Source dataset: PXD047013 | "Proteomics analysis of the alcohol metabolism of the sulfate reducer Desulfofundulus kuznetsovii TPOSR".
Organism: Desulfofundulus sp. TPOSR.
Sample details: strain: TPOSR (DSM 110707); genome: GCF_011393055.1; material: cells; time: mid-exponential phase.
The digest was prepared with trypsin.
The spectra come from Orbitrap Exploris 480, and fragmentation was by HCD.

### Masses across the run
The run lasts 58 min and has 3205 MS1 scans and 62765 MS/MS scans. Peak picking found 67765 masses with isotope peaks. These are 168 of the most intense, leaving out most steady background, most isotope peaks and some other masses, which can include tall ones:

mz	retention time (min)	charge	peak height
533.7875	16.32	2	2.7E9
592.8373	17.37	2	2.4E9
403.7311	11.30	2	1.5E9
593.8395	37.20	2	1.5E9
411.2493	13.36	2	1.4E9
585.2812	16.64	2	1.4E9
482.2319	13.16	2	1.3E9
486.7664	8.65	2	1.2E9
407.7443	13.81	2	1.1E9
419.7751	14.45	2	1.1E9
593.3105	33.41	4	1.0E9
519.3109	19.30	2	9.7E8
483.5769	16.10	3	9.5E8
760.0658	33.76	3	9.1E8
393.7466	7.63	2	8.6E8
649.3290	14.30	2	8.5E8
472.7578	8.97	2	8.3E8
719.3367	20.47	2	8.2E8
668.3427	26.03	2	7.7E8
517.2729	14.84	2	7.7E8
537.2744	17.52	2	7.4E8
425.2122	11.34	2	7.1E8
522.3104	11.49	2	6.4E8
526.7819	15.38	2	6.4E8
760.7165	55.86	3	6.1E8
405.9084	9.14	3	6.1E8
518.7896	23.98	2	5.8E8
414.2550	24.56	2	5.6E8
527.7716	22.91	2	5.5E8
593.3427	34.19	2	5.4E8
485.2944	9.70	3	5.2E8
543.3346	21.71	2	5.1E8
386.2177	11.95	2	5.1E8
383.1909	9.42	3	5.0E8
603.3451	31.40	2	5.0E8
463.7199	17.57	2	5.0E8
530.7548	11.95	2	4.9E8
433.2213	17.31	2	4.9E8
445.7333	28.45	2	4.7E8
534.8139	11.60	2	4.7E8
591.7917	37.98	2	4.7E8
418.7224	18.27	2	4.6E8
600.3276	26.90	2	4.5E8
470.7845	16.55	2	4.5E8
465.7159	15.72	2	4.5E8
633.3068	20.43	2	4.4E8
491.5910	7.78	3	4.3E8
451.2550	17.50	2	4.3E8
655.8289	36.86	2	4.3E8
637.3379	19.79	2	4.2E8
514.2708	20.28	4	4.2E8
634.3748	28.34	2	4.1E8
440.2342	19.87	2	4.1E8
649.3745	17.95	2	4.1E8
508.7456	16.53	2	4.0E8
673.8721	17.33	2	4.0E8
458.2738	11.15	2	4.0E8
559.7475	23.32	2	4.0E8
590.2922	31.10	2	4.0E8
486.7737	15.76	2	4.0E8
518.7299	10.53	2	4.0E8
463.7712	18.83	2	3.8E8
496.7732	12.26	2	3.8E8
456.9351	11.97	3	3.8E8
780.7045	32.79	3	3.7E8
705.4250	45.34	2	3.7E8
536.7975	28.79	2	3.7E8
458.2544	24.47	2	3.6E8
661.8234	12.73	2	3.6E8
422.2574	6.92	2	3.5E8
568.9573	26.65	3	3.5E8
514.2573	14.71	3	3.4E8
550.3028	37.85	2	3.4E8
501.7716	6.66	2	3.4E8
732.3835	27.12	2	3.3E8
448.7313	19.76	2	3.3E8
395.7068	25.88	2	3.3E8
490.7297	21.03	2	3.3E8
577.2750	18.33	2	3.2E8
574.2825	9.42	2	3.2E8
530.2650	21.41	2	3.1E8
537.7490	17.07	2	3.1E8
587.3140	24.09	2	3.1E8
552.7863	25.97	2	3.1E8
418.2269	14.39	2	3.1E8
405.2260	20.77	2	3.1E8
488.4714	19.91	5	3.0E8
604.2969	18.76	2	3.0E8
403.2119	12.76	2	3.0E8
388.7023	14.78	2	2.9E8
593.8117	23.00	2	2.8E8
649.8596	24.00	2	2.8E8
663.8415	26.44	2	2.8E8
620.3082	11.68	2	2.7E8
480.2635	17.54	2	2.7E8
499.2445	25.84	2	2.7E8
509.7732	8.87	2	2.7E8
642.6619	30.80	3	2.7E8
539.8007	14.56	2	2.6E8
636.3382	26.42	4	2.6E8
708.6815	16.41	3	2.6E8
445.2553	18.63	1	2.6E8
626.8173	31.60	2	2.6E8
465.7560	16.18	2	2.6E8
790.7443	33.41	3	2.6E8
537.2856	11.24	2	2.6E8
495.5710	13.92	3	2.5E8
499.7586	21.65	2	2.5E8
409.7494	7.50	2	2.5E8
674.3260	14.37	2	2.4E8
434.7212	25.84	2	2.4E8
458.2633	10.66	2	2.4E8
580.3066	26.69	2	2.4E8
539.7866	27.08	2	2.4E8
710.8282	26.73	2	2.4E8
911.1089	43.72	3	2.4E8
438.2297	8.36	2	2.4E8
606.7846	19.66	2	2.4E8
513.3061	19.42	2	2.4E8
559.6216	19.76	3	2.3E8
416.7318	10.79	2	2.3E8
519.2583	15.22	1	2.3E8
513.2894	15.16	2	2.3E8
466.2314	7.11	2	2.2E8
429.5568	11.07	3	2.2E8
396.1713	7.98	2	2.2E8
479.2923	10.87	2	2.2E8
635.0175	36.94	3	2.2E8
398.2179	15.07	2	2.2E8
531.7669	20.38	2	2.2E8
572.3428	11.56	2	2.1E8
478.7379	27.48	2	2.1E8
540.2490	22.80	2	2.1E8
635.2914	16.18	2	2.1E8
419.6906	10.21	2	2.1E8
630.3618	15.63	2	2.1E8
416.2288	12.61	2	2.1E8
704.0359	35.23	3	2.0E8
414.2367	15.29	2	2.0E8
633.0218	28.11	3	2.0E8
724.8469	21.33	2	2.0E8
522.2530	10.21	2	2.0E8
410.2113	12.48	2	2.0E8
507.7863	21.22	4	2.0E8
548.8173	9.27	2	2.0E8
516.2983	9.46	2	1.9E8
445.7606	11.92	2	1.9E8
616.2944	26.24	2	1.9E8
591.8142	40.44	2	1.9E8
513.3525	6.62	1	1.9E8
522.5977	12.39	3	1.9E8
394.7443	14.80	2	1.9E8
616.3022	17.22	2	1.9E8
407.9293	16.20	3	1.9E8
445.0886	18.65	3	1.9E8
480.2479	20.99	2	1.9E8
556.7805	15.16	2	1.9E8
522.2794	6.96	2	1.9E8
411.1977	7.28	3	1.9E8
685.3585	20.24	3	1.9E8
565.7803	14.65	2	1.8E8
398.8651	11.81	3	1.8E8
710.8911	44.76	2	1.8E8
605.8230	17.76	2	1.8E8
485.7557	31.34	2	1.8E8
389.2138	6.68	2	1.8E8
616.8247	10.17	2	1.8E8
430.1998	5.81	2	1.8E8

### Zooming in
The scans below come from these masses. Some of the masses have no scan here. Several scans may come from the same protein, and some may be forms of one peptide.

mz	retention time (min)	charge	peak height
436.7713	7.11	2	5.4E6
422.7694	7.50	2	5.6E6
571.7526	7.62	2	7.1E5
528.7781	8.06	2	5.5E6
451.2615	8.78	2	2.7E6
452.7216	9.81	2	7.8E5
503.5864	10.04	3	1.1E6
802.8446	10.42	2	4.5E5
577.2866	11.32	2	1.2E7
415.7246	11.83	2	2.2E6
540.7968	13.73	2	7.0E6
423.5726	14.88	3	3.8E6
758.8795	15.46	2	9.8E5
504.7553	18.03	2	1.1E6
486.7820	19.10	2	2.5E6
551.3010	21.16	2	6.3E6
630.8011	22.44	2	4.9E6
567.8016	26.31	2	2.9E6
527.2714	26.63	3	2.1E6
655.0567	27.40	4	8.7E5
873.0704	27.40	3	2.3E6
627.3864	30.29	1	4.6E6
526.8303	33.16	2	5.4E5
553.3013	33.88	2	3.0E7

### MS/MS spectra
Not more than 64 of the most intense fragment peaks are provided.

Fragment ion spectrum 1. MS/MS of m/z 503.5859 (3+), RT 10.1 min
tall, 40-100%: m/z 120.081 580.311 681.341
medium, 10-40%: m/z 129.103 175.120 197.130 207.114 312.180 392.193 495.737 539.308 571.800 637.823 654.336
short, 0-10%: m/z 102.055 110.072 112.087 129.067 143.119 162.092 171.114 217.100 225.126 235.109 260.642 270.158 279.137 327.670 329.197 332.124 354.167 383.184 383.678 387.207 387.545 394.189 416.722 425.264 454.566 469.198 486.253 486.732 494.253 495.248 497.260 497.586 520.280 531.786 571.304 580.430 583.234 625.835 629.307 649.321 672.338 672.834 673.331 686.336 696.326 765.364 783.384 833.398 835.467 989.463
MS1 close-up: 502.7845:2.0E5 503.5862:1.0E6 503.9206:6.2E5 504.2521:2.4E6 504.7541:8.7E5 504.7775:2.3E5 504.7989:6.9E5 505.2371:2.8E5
Annotated peaks:
* 175.120 = y_1
* 312.180 = y_2
* 520.280 = y_4
* 260.642 = y_4 2+
* 649.321 = y_5
* 531.786 = y_9 2+
* 580.311 = y_10 2+
* 387.207 = y_10 3+
* 637.823 = y_11 2+
* 681.341 = y_12 2+
* 454.566 = y_12 3+
* 235.109 = b_2
* 495.248 = b_9 2+
* 571.304 = y_10-H2O 2+
* 571.800 = y_10-NH3 2+
* 629.307 = y_11-NH3 2+
* 672.338 = y_12-H2O 2+
* 672.834 = y_12-NH3 2+
* 217.100 = b_2-H2O
* 332.124 = b_3-H2O
* 486.732 = b_9-NH3 2+
* 207.114 = a_2
* 497.586 = prec-H2O 3+
* 143.119 = int. AV-CO
* 171.114 = int. AV
* 102.055 = imm. E
* 110.072 = imm. H
* 112.087 = imm. R-NH3
* 120.081 = imm. F
* 387.545 = y_10 3+ 13C
* 673.331 = y_12-NH3 2+ 13C
Leading candidate: FSDPSRAVEHAHR
Confidence in the match: very high
Next best: none found
From: Dihydropteroate synthase (SAMN02745219_01051, A0A1M6DY68, Desulfofundulus thermosubterraneus)

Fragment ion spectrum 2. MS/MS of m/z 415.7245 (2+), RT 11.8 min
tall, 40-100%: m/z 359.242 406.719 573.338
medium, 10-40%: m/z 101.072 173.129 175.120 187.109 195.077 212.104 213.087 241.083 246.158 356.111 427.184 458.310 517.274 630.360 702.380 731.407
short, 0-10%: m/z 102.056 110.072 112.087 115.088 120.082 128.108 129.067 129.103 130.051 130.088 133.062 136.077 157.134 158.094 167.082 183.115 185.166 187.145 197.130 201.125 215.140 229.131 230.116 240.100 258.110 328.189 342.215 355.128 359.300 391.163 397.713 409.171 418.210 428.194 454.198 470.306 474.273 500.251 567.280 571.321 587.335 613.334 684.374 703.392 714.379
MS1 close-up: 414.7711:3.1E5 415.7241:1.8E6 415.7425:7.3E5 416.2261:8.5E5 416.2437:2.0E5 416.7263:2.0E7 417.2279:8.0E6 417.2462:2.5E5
Annotated peaks:
* 175.120 = y_1
* 246.158 = y_2
* 359.242 = y_3
* 458.310 = y_4
* 573.338 = y_5
* 702.380 = y_6
* 258.110 = b_2
* 158.094 = y_1-NH3
* 229.131 = y_2-NH3
* 342.215 = y_3-NH3
* 684.374 = y_6-H2O
* 240.100 = b_2-H2O
* 241.083 = b_2-NH3
* 355.128 = b_3-H2O
* 356.111 = b_3-NH3
* 454.198 = b_4-H2O
* 567.280 = b_5-H2O
* 101.072 = a_1
* 230.116 = a_2
* 406.719 = prec-H2O 2+
* 328.189 = int. DVL
* 102.056 = imm. E
* 112.087 = imm. R-NH3
Leading candidate: QEDVLAR
Confidence in the match: very high
Next best: none found
From: Putative GTP cyclohydrolase 1 type 2, NIF3 family (SAMN02745219_01371, A0A1M6F5F7, Desulfofundulus thermosubterraneus)

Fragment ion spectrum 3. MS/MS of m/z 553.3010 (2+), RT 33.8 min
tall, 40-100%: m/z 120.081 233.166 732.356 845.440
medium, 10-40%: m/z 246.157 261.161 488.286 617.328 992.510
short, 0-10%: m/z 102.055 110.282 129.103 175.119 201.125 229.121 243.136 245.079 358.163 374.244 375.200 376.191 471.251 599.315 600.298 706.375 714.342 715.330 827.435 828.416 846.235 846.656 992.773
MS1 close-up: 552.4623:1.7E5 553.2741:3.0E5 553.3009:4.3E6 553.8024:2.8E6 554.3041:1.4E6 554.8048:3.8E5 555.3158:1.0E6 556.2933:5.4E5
Annotated peaks:
* 175.119 = y_1
* 246.157 = y_2
* 375.200 = y_3
* 488.286 = y_4
* 617.328 = y_5
* 732.356 = y_6
* 845.440 = y_7
* 992.510 = y_8
* 261.161 = b_2
* 374.244 = b_3
* 599.315 = y_5-H2O
* 714.342 = y_6-H2O
* 715.330 = y_6-NH3
* 827.435 = y_7-H2O
* 828.416 = y_7-NH3
* 233.166 = a_2
* 201.125 = int. LD-CO
* 229.121 = int. LD
* 243.136 = int. EL
* 245.079 = int. DE
* 358.163 = int. LDE
* 376.191 = int. FLD
* 102.055 = imm. E
* 120.081 = imm. F
Leading candidate: LFLDELEAR
Confidence in the match: very high
Next best: none found
From: Putative GTP cyclohydrolase 1 type 2, NIF3 family (SAMN02745219_01371, A0A1M6F5F7, Desulfofundulus thermosubterraneus)

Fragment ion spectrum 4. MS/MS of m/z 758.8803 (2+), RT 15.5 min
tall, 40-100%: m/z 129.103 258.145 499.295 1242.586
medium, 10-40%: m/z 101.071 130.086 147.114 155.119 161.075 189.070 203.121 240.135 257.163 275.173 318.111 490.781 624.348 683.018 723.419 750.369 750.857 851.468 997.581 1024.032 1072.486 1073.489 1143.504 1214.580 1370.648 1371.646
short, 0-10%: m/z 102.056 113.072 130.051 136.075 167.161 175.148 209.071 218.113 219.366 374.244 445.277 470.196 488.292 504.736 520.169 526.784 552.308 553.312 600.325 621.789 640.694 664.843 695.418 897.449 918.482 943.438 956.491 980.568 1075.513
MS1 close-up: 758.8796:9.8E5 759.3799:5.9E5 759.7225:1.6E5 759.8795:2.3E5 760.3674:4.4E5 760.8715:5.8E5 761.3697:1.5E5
Annotated peaks:
* 147.114 = y_1
* 275.173 = y_2
* 374.244 = y_3
* 445.277 = y_4
* 997.581 = y_9
* 499.295 = y_9 2+
* 600.325 = y_11 2+
* 664.843 = y_12 2+
* 189.070 = b_2
* 318.111 = b_3
* 520.169 = b_5
* 943.438 = b_9
* 1072.486 = b_10
* 1143.504 = b_11
* 1242.586 = b_12
* 621.789 = b_12 2+
* 1370.648 = b_13
* 129.103 = y_1-H2O
* 130.086 = y_1-NH3
* 257.163 = y_2-H2O
* 258.145 = y_2-NH3
* 980.568 = y_9-NH3
* 490.781 = y_9-NH3 2+
* 161.075 = a_2
* 750.369 = prec-NH3 2+
* 553.312 = int. PRGLE
* 624.348 = int. PRGLEA
* 101.071 = imm. Q
* 102.056 = imm. E
* 1073.489 = b_10 13C
* 1371.646 = b_13 13C
Leading candidate: GMESDPRGLEAVQK
Confidence in the match: very high
Next best: none found
From: Putative GTP cyclohydrolase 1 type 2, NIF3 family (SAMN02745219_01371, A0A1M6F5F7, Desulfofundulus thermosubterraneus)

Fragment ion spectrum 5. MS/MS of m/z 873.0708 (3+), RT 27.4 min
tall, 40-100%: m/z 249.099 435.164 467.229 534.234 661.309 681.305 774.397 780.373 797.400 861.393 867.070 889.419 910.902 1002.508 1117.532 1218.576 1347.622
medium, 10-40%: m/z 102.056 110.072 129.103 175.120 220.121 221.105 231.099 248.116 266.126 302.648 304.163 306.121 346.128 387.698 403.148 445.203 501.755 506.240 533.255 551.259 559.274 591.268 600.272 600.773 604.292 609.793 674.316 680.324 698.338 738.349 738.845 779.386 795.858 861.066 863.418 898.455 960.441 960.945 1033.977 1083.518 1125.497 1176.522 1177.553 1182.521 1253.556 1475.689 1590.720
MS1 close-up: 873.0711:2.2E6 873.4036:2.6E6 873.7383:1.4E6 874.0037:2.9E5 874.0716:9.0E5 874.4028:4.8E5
Annotated peaks:
* 175.120 = y_1
* 304.163 = y_2
* 467.229 = y_3
* 604.292 = y_4
* 302.648 = y_4 2+
* 661.309 = y_5
* 774.397 = y_6
* 387.698 = y_6 2+
* 889.419 = y_7
* 1002.508 = y_8
* 501.755 = y_8 2+
* 1117.532 = y_9
* 559.274 = y_9 2+
* 1218.576 = y_10
* 609.793 = y_10 2+
* 1347.622 = y_11
* 674.316 = y_11 2+
* 1475.689 = y_13
* 738.349 = y_13 2+
* 1590.720 = y_14
* 795.858 = y_14 2+
* 910.902 = y_16 2+
* 960.441 = y_17 2+
* 1033.977 = y_18 2+
* 1083.518 = y_19 2+
* 1176.522 = y_21 2+
* 266.126 = b_2
* 551.259 = b_5
* 698.338 = b_6
* 797.400 = b_7
* 898.455 = b_8
* 600.272 = b_11 2+
* 248.116 = b_2-H2O
* 249.099 = b_2-NH3
* 306.121 = b_3-NH3
* 435.164 = b_4-NH3
* 533.255 = b_5-H2O
* 534.234 = b_5-NH3
* 680.324 = b_6-H2O
* 681.305 = b_6-NH3
* 779.386 = b_7-H2O
* 780.373 = b_7-NH3
* 1125.497 = b_10-NH3
* 1182.521 = b_11-NH3
* 591.268 = b_11-H2O 2+
* 1253.556 = b_12-NH3
* 867.070 = prec-H2O 3+
* 231.099 = int. TE
* 346.128 = int. TED
* 403.148 = int. TEDG
* 102.056 = imm. E
* 110.072 = imm. H
* 600.773 = b_11 2+ 13C
* 738.845 = y_13 2+ 13C
* 960.945 = y_17 2+ 13C
Leading candidate: QHGEVFVTEDGAETDLDLGHYER
Confidence in the match: very high
Next best: none found
From: CTP synthase (pyrG, A0A1M6KBS1, Desulfofundulus thermosubterraneus)

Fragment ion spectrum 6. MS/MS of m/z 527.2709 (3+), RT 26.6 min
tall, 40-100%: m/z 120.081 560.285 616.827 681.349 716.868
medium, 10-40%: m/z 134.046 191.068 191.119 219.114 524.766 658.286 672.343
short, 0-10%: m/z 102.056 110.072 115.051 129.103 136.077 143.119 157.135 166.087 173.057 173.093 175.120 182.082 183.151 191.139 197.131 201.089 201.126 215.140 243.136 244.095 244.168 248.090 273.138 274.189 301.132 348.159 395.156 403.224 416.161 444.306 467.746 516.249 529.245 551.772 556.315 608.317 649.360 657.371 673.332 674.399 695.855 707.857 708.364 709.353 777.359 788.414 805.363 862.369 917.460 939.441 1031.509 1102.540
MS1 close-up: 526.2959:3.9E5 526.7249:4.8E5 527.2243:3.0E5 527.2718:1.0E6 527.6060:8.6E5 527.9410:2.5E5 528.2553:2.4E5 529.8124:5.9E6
Annotated peaks:
* 175.120 = y_1
* 444.306 = y_3
* 674.399 = y_5
* 403.224 = y_6 2+
* 467.746 = y_7 2+
* 524.766 = y_8 2+
* 560.285 = y_9 2+
* 616.827 = y_10 2+
* 681.349 = y_11 2+
* 716.868 = y_12 2+
* 219.114 = b_2
* 348.159 = b_3
* 657.371 = y_5-NH3
* 788.414 = y_6-NH3
* 917.460 = y_7-NH3
* 1031.509 = y_8-NH3
* 516.249 = y_8-NH3 2+
* 1102.540 = y_9-NH3
* 551.772 = y_9-NH3 2+
* 608.317 = y_10-NH3 2+
* 672.343 = y_11-H2O 2+
* 707.857 = y_12-H2O 2+
* 191.119 = a_2
* 173.093 = int. AE-CO
* 201.089 = int. AE
* 215.140 = int. EI-CO
* 243.136 = int. EI
* 244.095 = int. NE
* 102.056 = imm. E
* 120.081 = imm. F
* 708.364 = y_12-H2O 2+ 13C
Leading candidate: FAEIANEMTERIR
Confidence in the match: very high
Next best: none found
From: F420-non-reducing hydrogenase subunit D (SAMN02745219_00966, A0A1M6DMG7, Desulfofundulus thermosubterraneus)

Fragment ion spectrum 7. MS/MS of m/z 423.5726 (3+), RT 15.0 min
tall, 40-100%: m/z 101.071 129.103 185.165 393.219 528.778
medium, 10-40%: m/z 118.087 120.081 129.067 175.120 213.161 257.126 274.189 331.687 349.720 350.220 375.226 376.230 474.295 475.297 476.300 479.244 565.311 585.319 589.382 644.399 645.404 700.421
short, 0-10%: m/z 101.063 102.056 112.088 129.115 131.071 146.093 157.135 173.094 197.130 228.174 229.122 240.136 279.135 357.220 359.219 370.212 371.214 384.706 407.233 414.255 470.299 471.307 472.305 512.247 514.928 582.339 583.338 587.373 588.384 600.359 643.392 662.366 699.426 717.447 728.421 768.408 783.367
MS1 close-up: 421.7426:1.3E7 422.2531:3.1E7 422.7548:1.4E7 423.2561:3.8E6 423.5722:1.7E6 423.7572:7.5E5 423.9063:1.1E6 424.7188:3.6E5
Annotated peaks:
* 175.120 = y_1
* 274.189 = y_2
* 393.219 = y_6 2+
* 479.244 = y_8 2+
* 528.778 = y_9 2+
* 585.319 = y_10 2+
* 213.161 = b_2
* 768.408 = y_6-NH3
* 384.706 = y_6-NH3 2+
* 185.165 = a_2
* 512.247 = int. PERE
* 102.056 = imm. E
* 112.088 = imm. R-NH3
* 129.115 = imm. R
Leading candidate: VLVGDPEREVR
Confidence in the match: very high
Next best: none found
From: a variant or close relative of Putative GTP cyclohydrolase 1 type 2, NIF3 family (SAMN02745219_01371, A0A1M6F5F7, Desulfofundulus thermosubterraneus)

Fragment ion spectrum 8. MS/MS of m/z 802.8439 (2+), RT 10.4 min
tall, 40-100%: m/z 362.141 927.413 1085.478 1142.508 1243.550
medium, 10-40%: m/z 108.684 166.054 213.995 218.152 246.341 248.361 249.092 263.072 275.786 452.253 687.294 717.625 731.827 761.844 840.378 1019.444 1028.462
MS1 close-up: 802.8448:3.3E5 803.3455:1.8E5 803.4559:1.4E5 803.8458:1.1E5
Annotated peaks:
* 218.152 = y_2
* 452.253 = y_4
* 840.378 = y_8
* 927.413 = y_9
* 1028.462 = y_10
* 1085.478 = y_11
* 1142.508 = y_12
* 1243.550 = y_13
* 362.141 = b_3
* 249.092 = int. M(+15.99)T
* 263.072 = int. DM(+15.99)
Leading candidate: VDM(+15.99)TGGTSGSEDAYAK
Confidence in the match: very high
Next best: none found
From: a variant or close relative of Putative GTP cyclohydrolase 1 type 2, NIF3 family (SAMN02745219_01371, A0A1M6F5F7, Desulfofundulus thermosubterraneus)

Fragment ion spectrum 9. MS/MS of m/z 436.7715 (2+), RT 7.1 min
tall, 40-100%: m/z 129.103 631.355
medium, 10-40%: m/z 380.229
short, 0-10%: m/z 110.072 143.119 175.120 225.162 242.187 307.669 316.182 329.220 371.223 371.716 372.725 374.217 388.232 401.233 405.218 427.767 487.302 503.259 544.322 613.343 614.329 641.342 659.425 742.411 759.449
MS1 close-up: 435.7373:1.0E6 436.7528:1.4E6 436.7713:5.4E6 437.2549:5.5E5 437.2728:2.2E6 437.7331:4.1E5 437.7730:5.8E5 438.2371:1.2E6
Annotated peaks:
* 175.120 = y_1
* 374.217 = y_3
* 487.302 = y_4
* 544.322 = y_5
* 631.355 = y_6
* 316.182 = y_6 2+
* 759.449 = y_7
* 380.229 = y_7 2+
* 242.187 = b_2
* 329.220 = b_3
* 613.343 = y_6-H2O
* 614.329 = y_6-NH3
* 307.669 = y_6-NH3 2+
* 371.223 = y_7-H2O 2+
* 371.716 = y_7-NH3 2+
* 225.162 = b_2-NH3
* 427.767 = prec-H2O 2+
Leading candidate: IKSGIQAR
Confidence in the match: very high
Next best: none found
From: Pyrroline-5-carboxylate reductase (proC, A0A1M6CFV4, Desulfofundulus thermosubterraneus)

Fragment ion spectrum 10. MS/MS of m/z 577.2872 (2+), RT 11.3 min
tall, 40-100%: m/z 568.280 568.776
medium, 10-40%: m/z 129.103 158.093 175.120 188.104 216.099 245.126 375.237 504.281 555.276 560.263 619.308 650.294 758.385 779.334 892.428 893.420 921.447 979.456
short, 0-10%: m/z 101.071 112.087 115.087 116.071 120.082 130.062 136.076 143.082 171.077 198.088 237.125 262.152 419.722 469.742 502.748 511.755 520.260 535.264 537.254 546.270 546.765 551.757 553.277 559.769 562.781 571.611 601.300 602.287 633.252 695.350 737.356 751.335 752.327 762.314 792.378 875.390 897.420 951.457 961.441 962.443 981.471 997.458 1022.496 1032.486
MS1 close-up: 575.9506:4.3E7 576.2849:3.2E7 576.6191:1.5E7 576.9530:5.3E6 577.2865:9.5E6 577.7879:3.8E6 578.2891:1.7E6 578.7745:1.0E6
Annotated peaks:
* 175.120 = y_1
* 262.152 = y_2
* 375.237 = y_3
* 504.281 = y_4
* 619.308 = y_5
* 469.742 = y_7 2+
* 520.260 = y_8 2+
* 216.099 = b_2
* 535.264 = b_4
* 650.294 = b_5
* 779.334 = b_6
* 892.428 = b_7
* 979.456 = b_8
* 158.093 = y_1-NH3
* 245.126 = y_2-NH3
* 601.300 = y_5-H2O
* 602.287 = y_5-NH3
* 758.385 = y_6-NH3
* 921.447 = y_7-NH3
* 1022.496 = y_8-NH3
* 511.755 = y_8-NH3 2+
* 198.088 = b_2-H2O
* 762.314 = b_6-NH3
* 875.390 = b_7-NH3
* 961.441 = b_8-H2O
* 188.104 = a_2
* 951.457 = a_8
* 568.280 = prec-H2O 2+
* 568.776 = prec-NH3 2+
* 112.087 = imm. R-NH3
* 136.076 = imm. Y
* 962.443 = b_8-H2O 13C
Leading candidate: NTYRDELSR
Confidence in the match: very high
Next best: none found
From: CTP synthase (pyrG, A0A1M6KBS1, Desulfofundulus thermosubterraneus)

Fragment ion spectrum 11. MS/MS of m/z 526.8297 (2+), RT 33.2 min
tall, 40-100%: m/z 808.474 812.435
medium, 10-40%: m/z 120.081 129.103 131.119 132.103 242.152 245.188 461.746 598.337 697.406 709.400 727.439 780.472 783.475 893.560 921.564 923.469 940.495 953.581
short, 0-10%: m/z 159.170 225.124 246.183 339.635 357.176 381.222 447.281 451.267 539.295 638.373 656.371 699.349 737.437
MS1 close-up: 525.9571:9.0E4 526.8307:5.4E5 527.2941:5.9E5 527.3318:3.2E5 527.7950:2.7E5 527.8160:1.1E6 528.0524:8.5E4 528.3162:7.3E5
Annotated peaks:
* 132.103 = y_1
* 245.188 = y_2
* 783.475 = y_7
* 953.581 = y_9
* 638.373 = b_6
* 737.437 = b_7
* 808.474 = b_8
* 921.564 = b_9
* 129.103 = a_2
* 893.560 = a_9
* 539.295 = int. PRDVA
Leading candidate: VGLPRDVALL
Confidence in the match: very high
Next best: none found
From: Pyrroline-5-carboxylate reductase (proC, A0A1M6CFV4, Desulfofundulus thermosubterraneus)

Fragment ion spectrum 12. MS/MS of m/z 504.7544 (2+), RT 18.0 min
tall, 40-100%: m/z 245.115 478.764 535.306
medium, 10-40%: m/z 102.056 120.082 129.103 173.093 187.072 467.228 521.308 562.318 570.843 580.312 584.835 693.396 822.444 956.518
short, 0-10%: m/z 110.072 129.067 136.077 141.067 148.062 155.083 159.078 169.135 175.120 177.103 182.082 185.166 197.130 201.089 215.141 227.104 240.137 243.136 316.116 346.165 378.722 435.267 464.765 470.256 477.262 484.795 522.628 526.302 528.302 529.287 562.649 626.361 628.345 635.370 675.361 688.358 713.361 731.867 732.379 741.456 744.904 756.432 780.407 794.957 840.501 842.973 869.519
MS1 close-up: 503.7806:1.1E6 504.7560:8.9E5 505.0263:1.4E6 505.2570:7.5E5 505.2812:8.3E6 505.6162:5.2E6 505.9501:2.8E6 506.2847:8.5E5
Annotated peaks:
* 175.120 = y_1
* 467.228 = y_3
* 580.312 = y_4
* 693.396 = y_5
* 822.444 = y_6
* 187.072 = b_2
* 316.116 = b_3
* 159.078 = a_2
* 102.056 = imm. E
* 136.077 = imm. Y
Leading candidate: GEEIIYER
Confidence in the match: very high
Next best: none found
From: CTP synthase (pyrG, A0A1M6KBS1, Desulfofundulus thermosubterraneus)

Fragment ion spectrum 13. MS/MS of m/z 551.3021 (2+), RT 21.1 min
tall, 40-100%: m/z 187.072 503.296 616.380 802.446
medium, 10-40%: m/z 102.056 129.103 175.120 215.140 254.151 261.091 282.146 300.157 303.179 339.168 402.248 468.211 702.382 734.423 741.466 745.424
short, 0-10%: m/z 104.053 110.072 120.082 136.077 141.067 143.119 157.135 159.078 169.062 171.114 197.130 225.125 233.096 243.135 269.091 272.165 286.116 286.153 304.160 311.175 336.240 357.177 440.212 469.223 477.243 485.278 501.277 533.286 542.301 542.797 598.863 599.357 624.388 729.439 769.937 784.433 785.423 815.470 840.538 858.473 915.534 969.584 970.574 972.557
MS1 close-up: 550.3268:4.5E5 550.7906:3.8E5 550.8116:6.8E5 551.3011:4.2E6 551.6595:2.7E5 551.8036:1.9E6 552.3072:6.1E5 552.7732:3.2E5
Annotated peaks:
* 175.120 = y_1
* 303.179 = y_2
* 402.248 = y_3
* 503.296 = y_4
* 616.380 = y_5
* 745.424 = y_6
* 802.446 = y_7
* 915.534 = y_8
* 972.557 = y_9
* 187.072 = b_2
* 300.157 = b_3
* 357.177 = b_4
* 286.153 = y_2-NH3
* 599.357 = y_5-NH3
* 784.433 = y_7-H2O
* 785.423 = y_7-NH3
* 169.062 = b_2-H2O
* 282.146 = b_3-H2O
* 339.168 = b_4-H2O
* 468.211 = b_5-H2O
* 102.056 = a_1
* 159.078 = a_2
* 272.165 = a_3
* 542.301 = prec-H2O 2+
* 143.119 = int. GL-CO
* 171.114 = int. GL
* 197.130 = int. IT-H2O
* 215.140 = int. IT
* 225.125 = int. EI-H2O
* 243.135 = int. EI
Leading candidate: EGLGEITVQR
Confidence in the match: very high
Next best: none found
From: CTP synthase (pyrG, A0A1M6KBS1, Desulfofundulus thermosubterraneus)

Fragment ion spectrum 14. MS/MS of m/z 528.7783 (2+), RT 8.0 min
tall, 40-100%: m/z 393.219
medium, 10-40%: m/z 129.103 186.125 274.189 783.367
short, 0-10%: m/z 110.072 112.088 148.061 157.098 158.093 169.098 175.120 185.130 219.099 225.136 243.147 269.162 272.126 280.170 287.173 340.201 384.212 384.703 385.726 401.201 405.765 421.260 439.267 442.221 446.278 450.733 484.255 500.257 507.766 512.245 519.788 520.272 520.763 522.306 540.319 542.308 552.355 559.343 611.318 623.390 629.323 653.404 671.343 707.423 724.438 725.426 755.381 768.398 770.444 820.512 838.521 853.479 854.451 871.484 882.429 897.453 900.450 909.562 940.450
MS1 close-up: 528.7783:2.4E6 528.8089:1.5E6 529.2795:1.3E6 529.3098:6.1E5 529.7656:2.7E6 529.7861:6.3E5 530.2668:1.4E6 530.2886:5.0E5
Compared with scan 7, the neutral mass is about 212.15 Da lighter. The peaks in common include scan 7's y_1, y_2 and y_6 2+.
Annotated peaks:
* 175.120 = y_1
* 274.189 = y_2
* 280.170 = y_4 2+
* 393.219 = y_6 2+
* 900.450 = y_7
* 450.733 = y_7 2+
* 157.098 = b_2
* 272.126 = b_3
* 783.367 = b_7
* 882.429 = b_8
* 158.093 = y_1-NH3
* 542.308 = y_4-NH3
* 768.398 = y_6-NH3
* 384.212 = y_6-H2O 2+
* 384.703 = y_6-NH3 2+
* 442.221 = y_7-NH3 2+
* 940.450 = y_8-NH3
* 129.103 = a_2
* 512.245 = int. PERE
* 611.318 = int. PEREV
* 112.088 = imm. R-NH3
Leading candidate: VGDPEREVR
Confidence in the match: high
Next best: none found
From: Putative GTP cyclohydrolase 1 type 2, NIF3 family (SAMN02745219_01371, A0A1M6F5F7, Desulfofundulus thermosubterraneus)

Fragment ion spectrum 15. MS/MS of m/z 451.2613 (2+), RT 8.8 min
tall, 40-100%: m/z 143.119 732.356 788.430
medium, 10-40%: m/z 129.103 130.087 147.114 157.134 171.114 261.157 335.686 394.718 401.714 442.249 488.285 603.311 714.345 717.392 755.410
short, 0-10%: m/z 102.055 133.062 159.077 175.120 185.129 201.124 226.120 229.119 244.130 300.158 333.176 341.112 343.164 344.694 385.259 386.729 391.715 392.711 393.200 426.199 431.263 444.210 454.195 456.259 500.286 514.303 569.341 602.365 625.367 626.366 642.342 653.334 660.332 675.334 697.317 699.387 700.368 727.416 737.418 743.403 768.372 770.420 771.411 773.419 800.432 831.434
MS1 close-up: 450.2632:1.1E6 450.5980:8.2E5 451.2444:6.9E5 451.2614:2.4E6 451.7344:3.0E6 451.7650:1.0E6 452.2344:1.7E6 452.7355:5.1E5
Annotated peaks:
* 147.114 = y_1
* 333.176 = y_3
* 602.365 = y_5
* 717.392 = y_6
* 788.430 = y_7
* 394.718 = y_7 2+
* 185.129 = b_2
* 300.158 = b_3
* 456.259 = b_4
* 569.341 = b_5
* 626.366 = b_6
* 755.410 = b_7
* 129.103 = y_1-H2O
* 130.087 = y_1-NH3
* 699.387 = y_6-H2O
* 700.368 = y_6-NH3
* 770.420 = y_7-H2O
* 157.134 = a_2
* 727.416 = a_7
* 102.055 = imm. E
Leading candidate: LADRLGEK
Confidence in the match: very high
Next best: none found
From: Putative GTP cyclohydrolase 1 type 2, NIF3 family (SAMN02745219_01371, A0A1M6F5F7, Desulfofundulus thermosubterraneus)

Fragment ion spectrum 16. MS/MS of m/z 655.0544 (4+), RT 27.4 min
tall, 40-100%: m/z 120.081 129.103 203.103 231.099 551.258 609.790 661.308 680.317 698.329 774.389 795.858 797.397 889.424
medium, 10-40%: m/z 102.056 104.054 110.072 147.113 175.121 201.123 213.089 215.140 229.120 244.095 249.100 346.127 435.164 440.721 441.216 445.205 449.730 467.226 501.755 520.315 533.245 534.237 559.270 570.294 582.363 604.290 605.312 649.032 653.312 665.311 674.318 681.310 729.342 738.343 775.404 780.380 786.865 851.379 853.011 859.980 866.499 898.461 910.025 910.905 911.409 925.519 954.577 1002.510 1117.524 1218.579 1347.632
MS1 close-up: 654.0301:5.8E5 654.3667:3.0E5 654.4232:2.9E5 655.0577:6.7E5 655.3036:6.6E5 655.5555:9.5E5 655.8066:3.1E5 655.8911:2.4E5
The same neutral mass as scan 5, at another charge and at about the same time. Shared peaks include scan 5's y_9 2+, y_10, y_10 2+, y_11, y_11 2+, y_13 2+, y_14 2+ and y_16 2+.
Annotated peaks:
* 175.121 = y_1
* 467.226 = y_3
* 604.290 = y_4
* 661.308 = y_5
* 774.389 = y_6
* 889.424 = y_7
* 445.205 = y_7 2+
* 1002.510 = y_8
* 501.755 = y_8 2+
* 1117.524 = y_9
* 559.270 = y_9 2+
* 1218.579 = y_10
* 609.790 = y_10 2+
* 1347.632 = y_11
* 674.318 = y_11 2+
* 738.343 = y_13 2+
* 795.858 = y_14 2+
* 910.905 = y_16 2+
* 551.258 = b_5
* 698.329 = b_6
* 797.397 = b_7
* 449.730 = b_8 2+
* 665.311 = y_11-H2O 2+
* 729.342 = y_13-H2O 2+
* 786.865 = y_14-H2O 2+
* 851.379 = y_15-H2O 2+
* 249.100 = b_2-NH3
* 435.164 = b_4-NH3
* 533.245 = b_5-H2O
* 534.237 = b_5-NH3
* 680.317 = b_6-H2O
* 681.310 = b_6-NH3
* 780.380 = b_7-NH3
* 440.721 = b_8-H2O 2+
* 441.216 = b_8-NH3 2+
* 201.123 = int. VT
* 203.103 = int. TE-CO
* 213.089 = int. TE-H2O
* 229.120 = int. EV
* 231.099 = int. TE
* 244.095 = int. DGA
* 346.127 = int. TED
* 102.056 = imm. E
* 110.072 = imm. H
* 120.081 = imm. F
* 911.409 = y_16 2+ 13C
Leading candidate: QHGEVFVTEDGAETDLDLGHYER
Confidence in the match: very high
Next best: none found
From: CTP synthase (pyrG, A0A1M6KBS1, Desulfofundulus thermosubterraneus)

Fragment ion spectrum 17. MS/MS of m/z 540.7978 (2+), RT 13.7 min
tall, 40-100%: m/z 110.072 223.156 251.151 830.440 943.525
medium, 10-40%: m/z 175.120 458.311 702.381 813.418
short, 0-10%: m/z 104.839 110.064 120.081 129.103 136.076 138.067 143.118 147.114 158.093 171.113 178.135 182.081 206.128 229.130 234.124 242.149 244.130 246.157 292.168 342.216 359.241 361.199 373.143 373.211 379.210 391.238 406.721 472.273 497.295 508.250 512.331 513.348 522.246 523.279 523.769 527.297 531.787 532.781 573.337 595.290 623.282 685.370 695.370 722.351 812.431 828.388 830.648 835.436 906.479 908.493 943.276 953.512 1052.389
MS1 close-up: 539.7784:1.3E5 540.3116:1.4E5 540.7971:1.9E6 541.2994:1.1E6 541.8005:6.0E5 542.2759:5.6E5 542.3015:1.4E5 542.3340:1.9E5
Relative to scan 2, the neutral mass is about 250.15 Da heavier. Recurring here: that scan's y_1, y_2, y_3, y_4, y_5 and y_6. Shifted by that mass: that scan's b_2 to 508.250 (b_4 here).
Annotated peaks:
* 175.120 = y_1
* 246.157 = y_2
* 359.241 = y_3
* 458.311 = y_4
* 573.337 = y_5
* 702.381 = y_6
* 830.440 = y_7
* 943.525 = y_8
* 251.151 = b_2
* 379.210 = b_3
* 508.250 = b_4
* 623.282 = b_5
* 722.351 = b_6
* 835.436 = b_7
* 906.479 = b_8
* 158.093 = y_1-NH3
* 229.130 = y_2-NH3
* 342.216 = y_3-NH3
* 812.431 = y_7-H2O
* 813.418 = y_7-NH3
* 406.721 = y_7-H2O 2+
* 361.199 = b_3-H2O
* 223.156 = a_2
* 595.290 = a_5
* 531.787 = prec-H2O 2+
* 242.149 = int. LQ
* 110.072 = imm. H
Leading candidate: HLQEDVLAR
Confidence in the match: very high
Next best: none found
From: Putative GTP cyclohydrolase 1 type 2, NIF3 family (SAMN02745219_01371, A0A1M6F5F7, Desulfofundulus thermosubterraneus)

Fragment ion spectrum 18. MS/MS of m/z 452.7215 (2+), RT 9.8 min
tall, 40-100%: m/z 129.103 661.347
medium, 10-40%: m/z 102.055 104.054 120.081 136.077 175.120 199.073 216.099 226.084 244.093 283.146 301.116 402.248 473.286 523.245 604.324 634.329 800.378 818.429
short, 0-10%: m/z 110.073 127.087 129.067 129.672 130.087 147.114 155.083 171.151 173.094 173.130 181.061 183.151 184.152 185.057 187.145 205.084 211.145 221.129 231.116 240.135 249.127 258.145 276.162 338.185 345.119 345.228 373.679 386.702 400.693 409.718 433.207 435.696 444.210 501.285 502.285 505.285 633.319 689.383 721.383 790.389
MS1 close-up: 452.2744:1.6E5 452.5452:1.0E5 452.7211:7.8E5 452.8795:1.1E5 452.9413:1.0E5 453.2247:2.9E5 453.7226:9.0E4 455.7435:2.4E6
Annotated peaks:
* 175.120 = y_1
* 345.228 = y_3
* 402.248 = y_4
* 473.286 = y_5
* 604.324 = y_6
* 661.347 = y_7
* 790.389 = y_8
* 244.093 = b_2
* 301.116 = b_3
* 226.084 = b_2-H2O
* 216.099 = a_2
* 444.210 = prec-NH3 2+
* 129.067 = int. AG
* 102.055 = imm. E
* 104.054 = imm. M
Leading candidate: NEGMAGAVR
Confidence in the match: very high
Next best: none found
From: Cysteine synthase (SAMN02745219_02664, A0A1M6JN86, Desulfofundulus thermosubterraneus)

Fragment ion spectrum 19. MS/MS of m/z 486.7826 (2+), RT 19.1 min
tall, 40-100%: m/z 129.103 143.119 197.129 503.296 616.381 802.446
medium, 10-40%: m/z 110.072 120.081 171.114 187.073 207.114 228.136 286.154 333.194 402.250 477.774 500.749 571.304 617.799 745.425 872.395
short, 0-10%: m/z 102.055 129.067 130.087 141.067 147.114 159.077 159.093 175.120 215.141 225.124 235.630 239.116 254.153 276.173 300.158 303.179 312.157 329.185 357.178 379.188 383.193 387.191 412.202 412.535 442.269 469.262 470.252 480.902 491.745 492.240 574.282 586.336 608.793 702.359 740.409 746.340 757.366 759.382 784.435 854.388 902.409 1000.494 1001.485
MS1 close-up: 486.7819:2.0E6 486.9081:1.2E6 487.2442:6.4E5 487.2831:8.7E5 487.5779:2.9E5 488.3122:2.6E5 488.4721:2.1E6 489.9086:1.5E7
Against scan 13, this peptide measures about 129.04 Da lighter. Shared peaks include that scan's y_1, y_2, y_3, y_4, y_5, y_6 and y_7. Moved by the same mass: that scan's b_3 to 171.114 (b_2 here), b_4 to 228.136 (b_3 here).
Annotated peaks:
* 175.120 = y_1
* 303.179 = y_2
* 402.250 = y_3
* 503.296 = y_4
* 616.381 = y_5
* 745.425 = y_6
* 802.446 = y_7
* 171.114 = b_2
* 228.136 = b_3
* 357.178 = b_4
* 286.154 = y_2-NH3
* 784.435 = y_7-H2O
* 143.119 = a_2
* 329.185 = a_4
* 477.774 = prec-H2O 2+
* 159.077 = int. GE-CO
* 187.073 = int. GE
* 197.129 = int. IT-H2O
* 215.141 = int. IT
* 300.158 = int. LGE
* 442.269 = int. ITVQ
* 102.055 = imm. E
Leading candidate: GLGEITVQR
Confidence in the match: high
Next best: none found
From: CTP synthase (pyrG, A0A1M6KBS1, Desulfofundulus thermosubterraneus)

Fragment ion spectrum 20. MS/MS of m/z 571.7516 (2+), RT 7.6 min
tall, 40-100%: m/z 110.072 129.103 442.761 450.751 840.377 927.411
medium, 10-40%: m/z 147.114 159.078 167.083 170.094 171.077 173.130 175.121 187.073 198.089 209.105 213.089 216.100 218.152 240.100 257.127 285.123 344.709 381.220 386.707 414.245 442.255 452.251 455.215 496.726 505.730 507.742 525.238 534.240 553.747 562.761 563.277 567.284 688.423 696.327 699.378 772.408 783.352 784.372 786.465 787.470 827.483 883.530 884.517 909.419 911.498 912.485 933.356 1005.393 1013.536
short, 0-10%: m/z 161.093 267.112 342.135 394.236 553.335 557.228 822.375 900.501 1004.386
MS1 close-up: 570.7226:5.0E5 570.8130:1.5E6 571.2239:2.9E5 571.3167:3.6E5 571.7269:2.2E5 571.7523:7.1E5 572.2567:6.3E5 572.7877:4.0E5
Relative to scan 8, this peptide measures about 462.18 Da lighter. Shared peaks include scan 8's y_2, y_4, y_8 and y_9.
Annotated peaks:
* 147.114 = y_1
* 218.152 = y_2
* 381.220 = y_3
* 452.251 = y_4
* 567.284 = y_5
* 696.327 = y_6
* 783.352 = y_7
* 840.377 = y_8
* 927.411 = y_9
* 216.100 = b_3
* 129.103 = y_1-H2O
* 822.375 = y_8-H2O
* 909.419 = y_9-H2O
* 505.730 = y_10-H2O 2+
* 534.240 = y_11-H2O 2+
* 198.089 = b_3-H2O
* 285.123 = b_4-H2O
* 562.761 = prec-H2O 2+
Leading candidate: GGTSGSEDAYAK
Confidence in the match: high
Next best: none found
From: a variant or close relative of Putative GTP cyclohydrolase 1 type 2, NIF3 family (SAMN02745219_01371, A0A1M6F5F7, Desulfofundulus thermosubterraneus)

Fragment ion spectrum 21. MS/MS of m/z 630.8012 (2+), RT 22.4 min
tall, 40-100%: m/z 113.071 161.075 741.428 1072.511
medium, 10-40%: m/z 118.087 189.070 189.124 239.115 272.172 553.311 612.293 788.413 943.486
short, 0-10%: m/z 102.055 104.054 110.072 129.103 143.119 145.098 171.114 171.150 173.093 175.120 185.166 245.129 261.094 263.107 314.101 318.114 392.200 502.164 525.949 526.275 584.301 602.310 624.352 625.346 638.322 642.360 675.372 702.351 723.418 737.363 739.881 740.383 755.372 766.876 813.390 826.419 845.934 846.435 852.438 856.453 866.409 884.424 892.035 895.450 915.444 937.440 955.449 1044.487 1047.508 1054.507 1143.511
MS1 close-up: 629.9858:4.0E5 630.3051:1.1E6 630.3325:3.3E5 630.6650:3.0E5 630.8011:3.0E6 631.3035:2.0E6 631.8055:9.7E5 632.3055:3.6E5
Relative to scan 4, this peptide measures about 256.16 Da lighter. The peaks in common include that scan's b_2, b_3 and b_11. Moved by the same mass: that scan's y_3 to 118.087 (y_1 here), y_4 to 189.124 (y_2 here), y_9 to 741.428 (y_7 here).
Annotated peaks:
* 118.087 = y_1
* 189.124 = y_2
* 741.428 = y_7
* 856.453 = y_8
* 943.486 = y_9
* 189.070 = b_2
* 318.114 = b_3
* 1143.511 = b_11
* 171.114 = y_2-H2O
* 723.418 = y_7-H2O
* 502.164 = b_5-H2O
* 161.075 = a_2
* 261.094 = int. ME
* 553.311 = int. PRGLE
* 624.352 = int. PRGLEA
* 102.055 = imm. E
* 104.054 = imm. M
Leading candidate: GMESDPRGLEAV
Confidence in the match: very high
Next best: none found
From: Putative GTP cyclohydrolase 1 type 2, NIF3 family (SAMN02745219_01371, A0A1M6F5F7, Desulfofundulus thermosubterraneus)

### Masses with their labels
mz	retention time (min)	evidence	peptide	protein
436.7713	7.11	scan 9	IKSGIQAR	proC
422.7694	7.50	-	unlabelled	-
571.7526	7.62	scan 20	GGTSGSEDAYAK	a variant or close relative of Putative GTP cyclohydrolase 1 type 2, NIF3 family (A0A1M6F5F7)
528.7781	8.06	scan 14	VGDPEREVR	Putative GTP cyclohydrolase 1 type 2, NIF3 family (A0A1M6F5F7)
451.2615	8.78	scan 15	LADRLGEK	Putative GTP cyclohydrolase 1 type 2, NIF3 family (A0A1M6F5F7)
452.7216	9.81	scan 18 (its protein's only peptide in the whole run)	NEGMAGAVR	Cysteine synthase (A0A1M6JN86) (rests on one peptide)
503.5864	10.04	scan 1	FSDPSRAVEHAHR	Dihydropteroate synthase (A0A1M6DY68)
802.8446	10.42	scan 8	VDM(+15.99)TGGTSGSEDAYAK	a variant or close relative of Putative GTP cyclohydrolase 1 type 2, NIF3 family (A0A1M6F5F7)
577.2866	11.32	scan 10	NTYRDELSR	pyrG
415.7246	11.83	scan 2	QEDVLAR	Putative GTP cyclohydrolase 1 type 2, NIF3 family (A0A1M6F5F7)
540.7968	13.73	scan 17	HLQEDVLAR	Putative GTP cyclohydrolase 1 type 2, NIF3 family (A0A1M6F5F7)
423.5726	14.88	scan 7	VLVGDPEREVR	a variant or close relative of Putative GTP cyclohydrolase 1 type 2, NIF3 family (A0A1M6F5F7)
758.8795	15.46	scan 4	GMESDPRGLEAVQK	Putative GTP cyclohydrolase 1 type 2, NIF3 family (A0A1M6F5F7)
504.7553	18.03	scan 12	GEEIIYER	pyrG
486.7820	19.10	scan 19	GLGEITVQR	pyrG
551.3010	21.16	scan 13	EGLGEITVQR	pyrG
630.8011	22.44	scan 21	GMESDPRGLEAV	Putative GTP cyclohydrolase 1 type 2, NIF3 family (A0A1M6F5F7)
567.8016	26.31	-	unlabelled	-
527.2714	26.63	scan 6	FAEIANEMTERIR	F420-non-reducing hydrogenase subunit D (A0A1M6DMG7)
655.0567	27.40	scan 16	QHGEVFVTEDGAETDLDLGHYER	pyrG
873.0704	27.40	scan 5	QHGEVFVTEDGAETDLDLGHYER	pyrG
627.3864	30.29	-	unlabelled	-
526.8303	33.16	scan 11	VGLPRDVALL	proC
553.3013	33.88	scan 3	LFLDELEAR	Putative GTP cyclohydrolase 1 type 2, NIF3 family (A0A1M6F5F7)

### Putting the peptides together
- Scans 2, 3, 4, 7, 8, 14, 15, 17, 20 and 21: 10 peptides of Putative GTP cyclohydrolase 1 type 2, NIF3 family (SAMN02745219_01371, A0A1M6F5F7, Desulfofundulus thermosubterraneus) or of its close relatives.
- Scans 5, 10, 12, 13, 16 and 19: 5 peptides of CTP synthase (pyrG, A0A1M6KBS1, Desulfofundulus thermosubterraneus). These scans cover residues 55-77, 255-264, 451-458 and 467-475 of its 536 residues.
- Scans 9 and 11: 2 peptides of Pyrroline-5-carboxylate reductase (proC, A0A1M6CFV4, Desulfofundulus thermosubterraneus). These scans cover residues 25-32 and 195-204 of its 273 residues.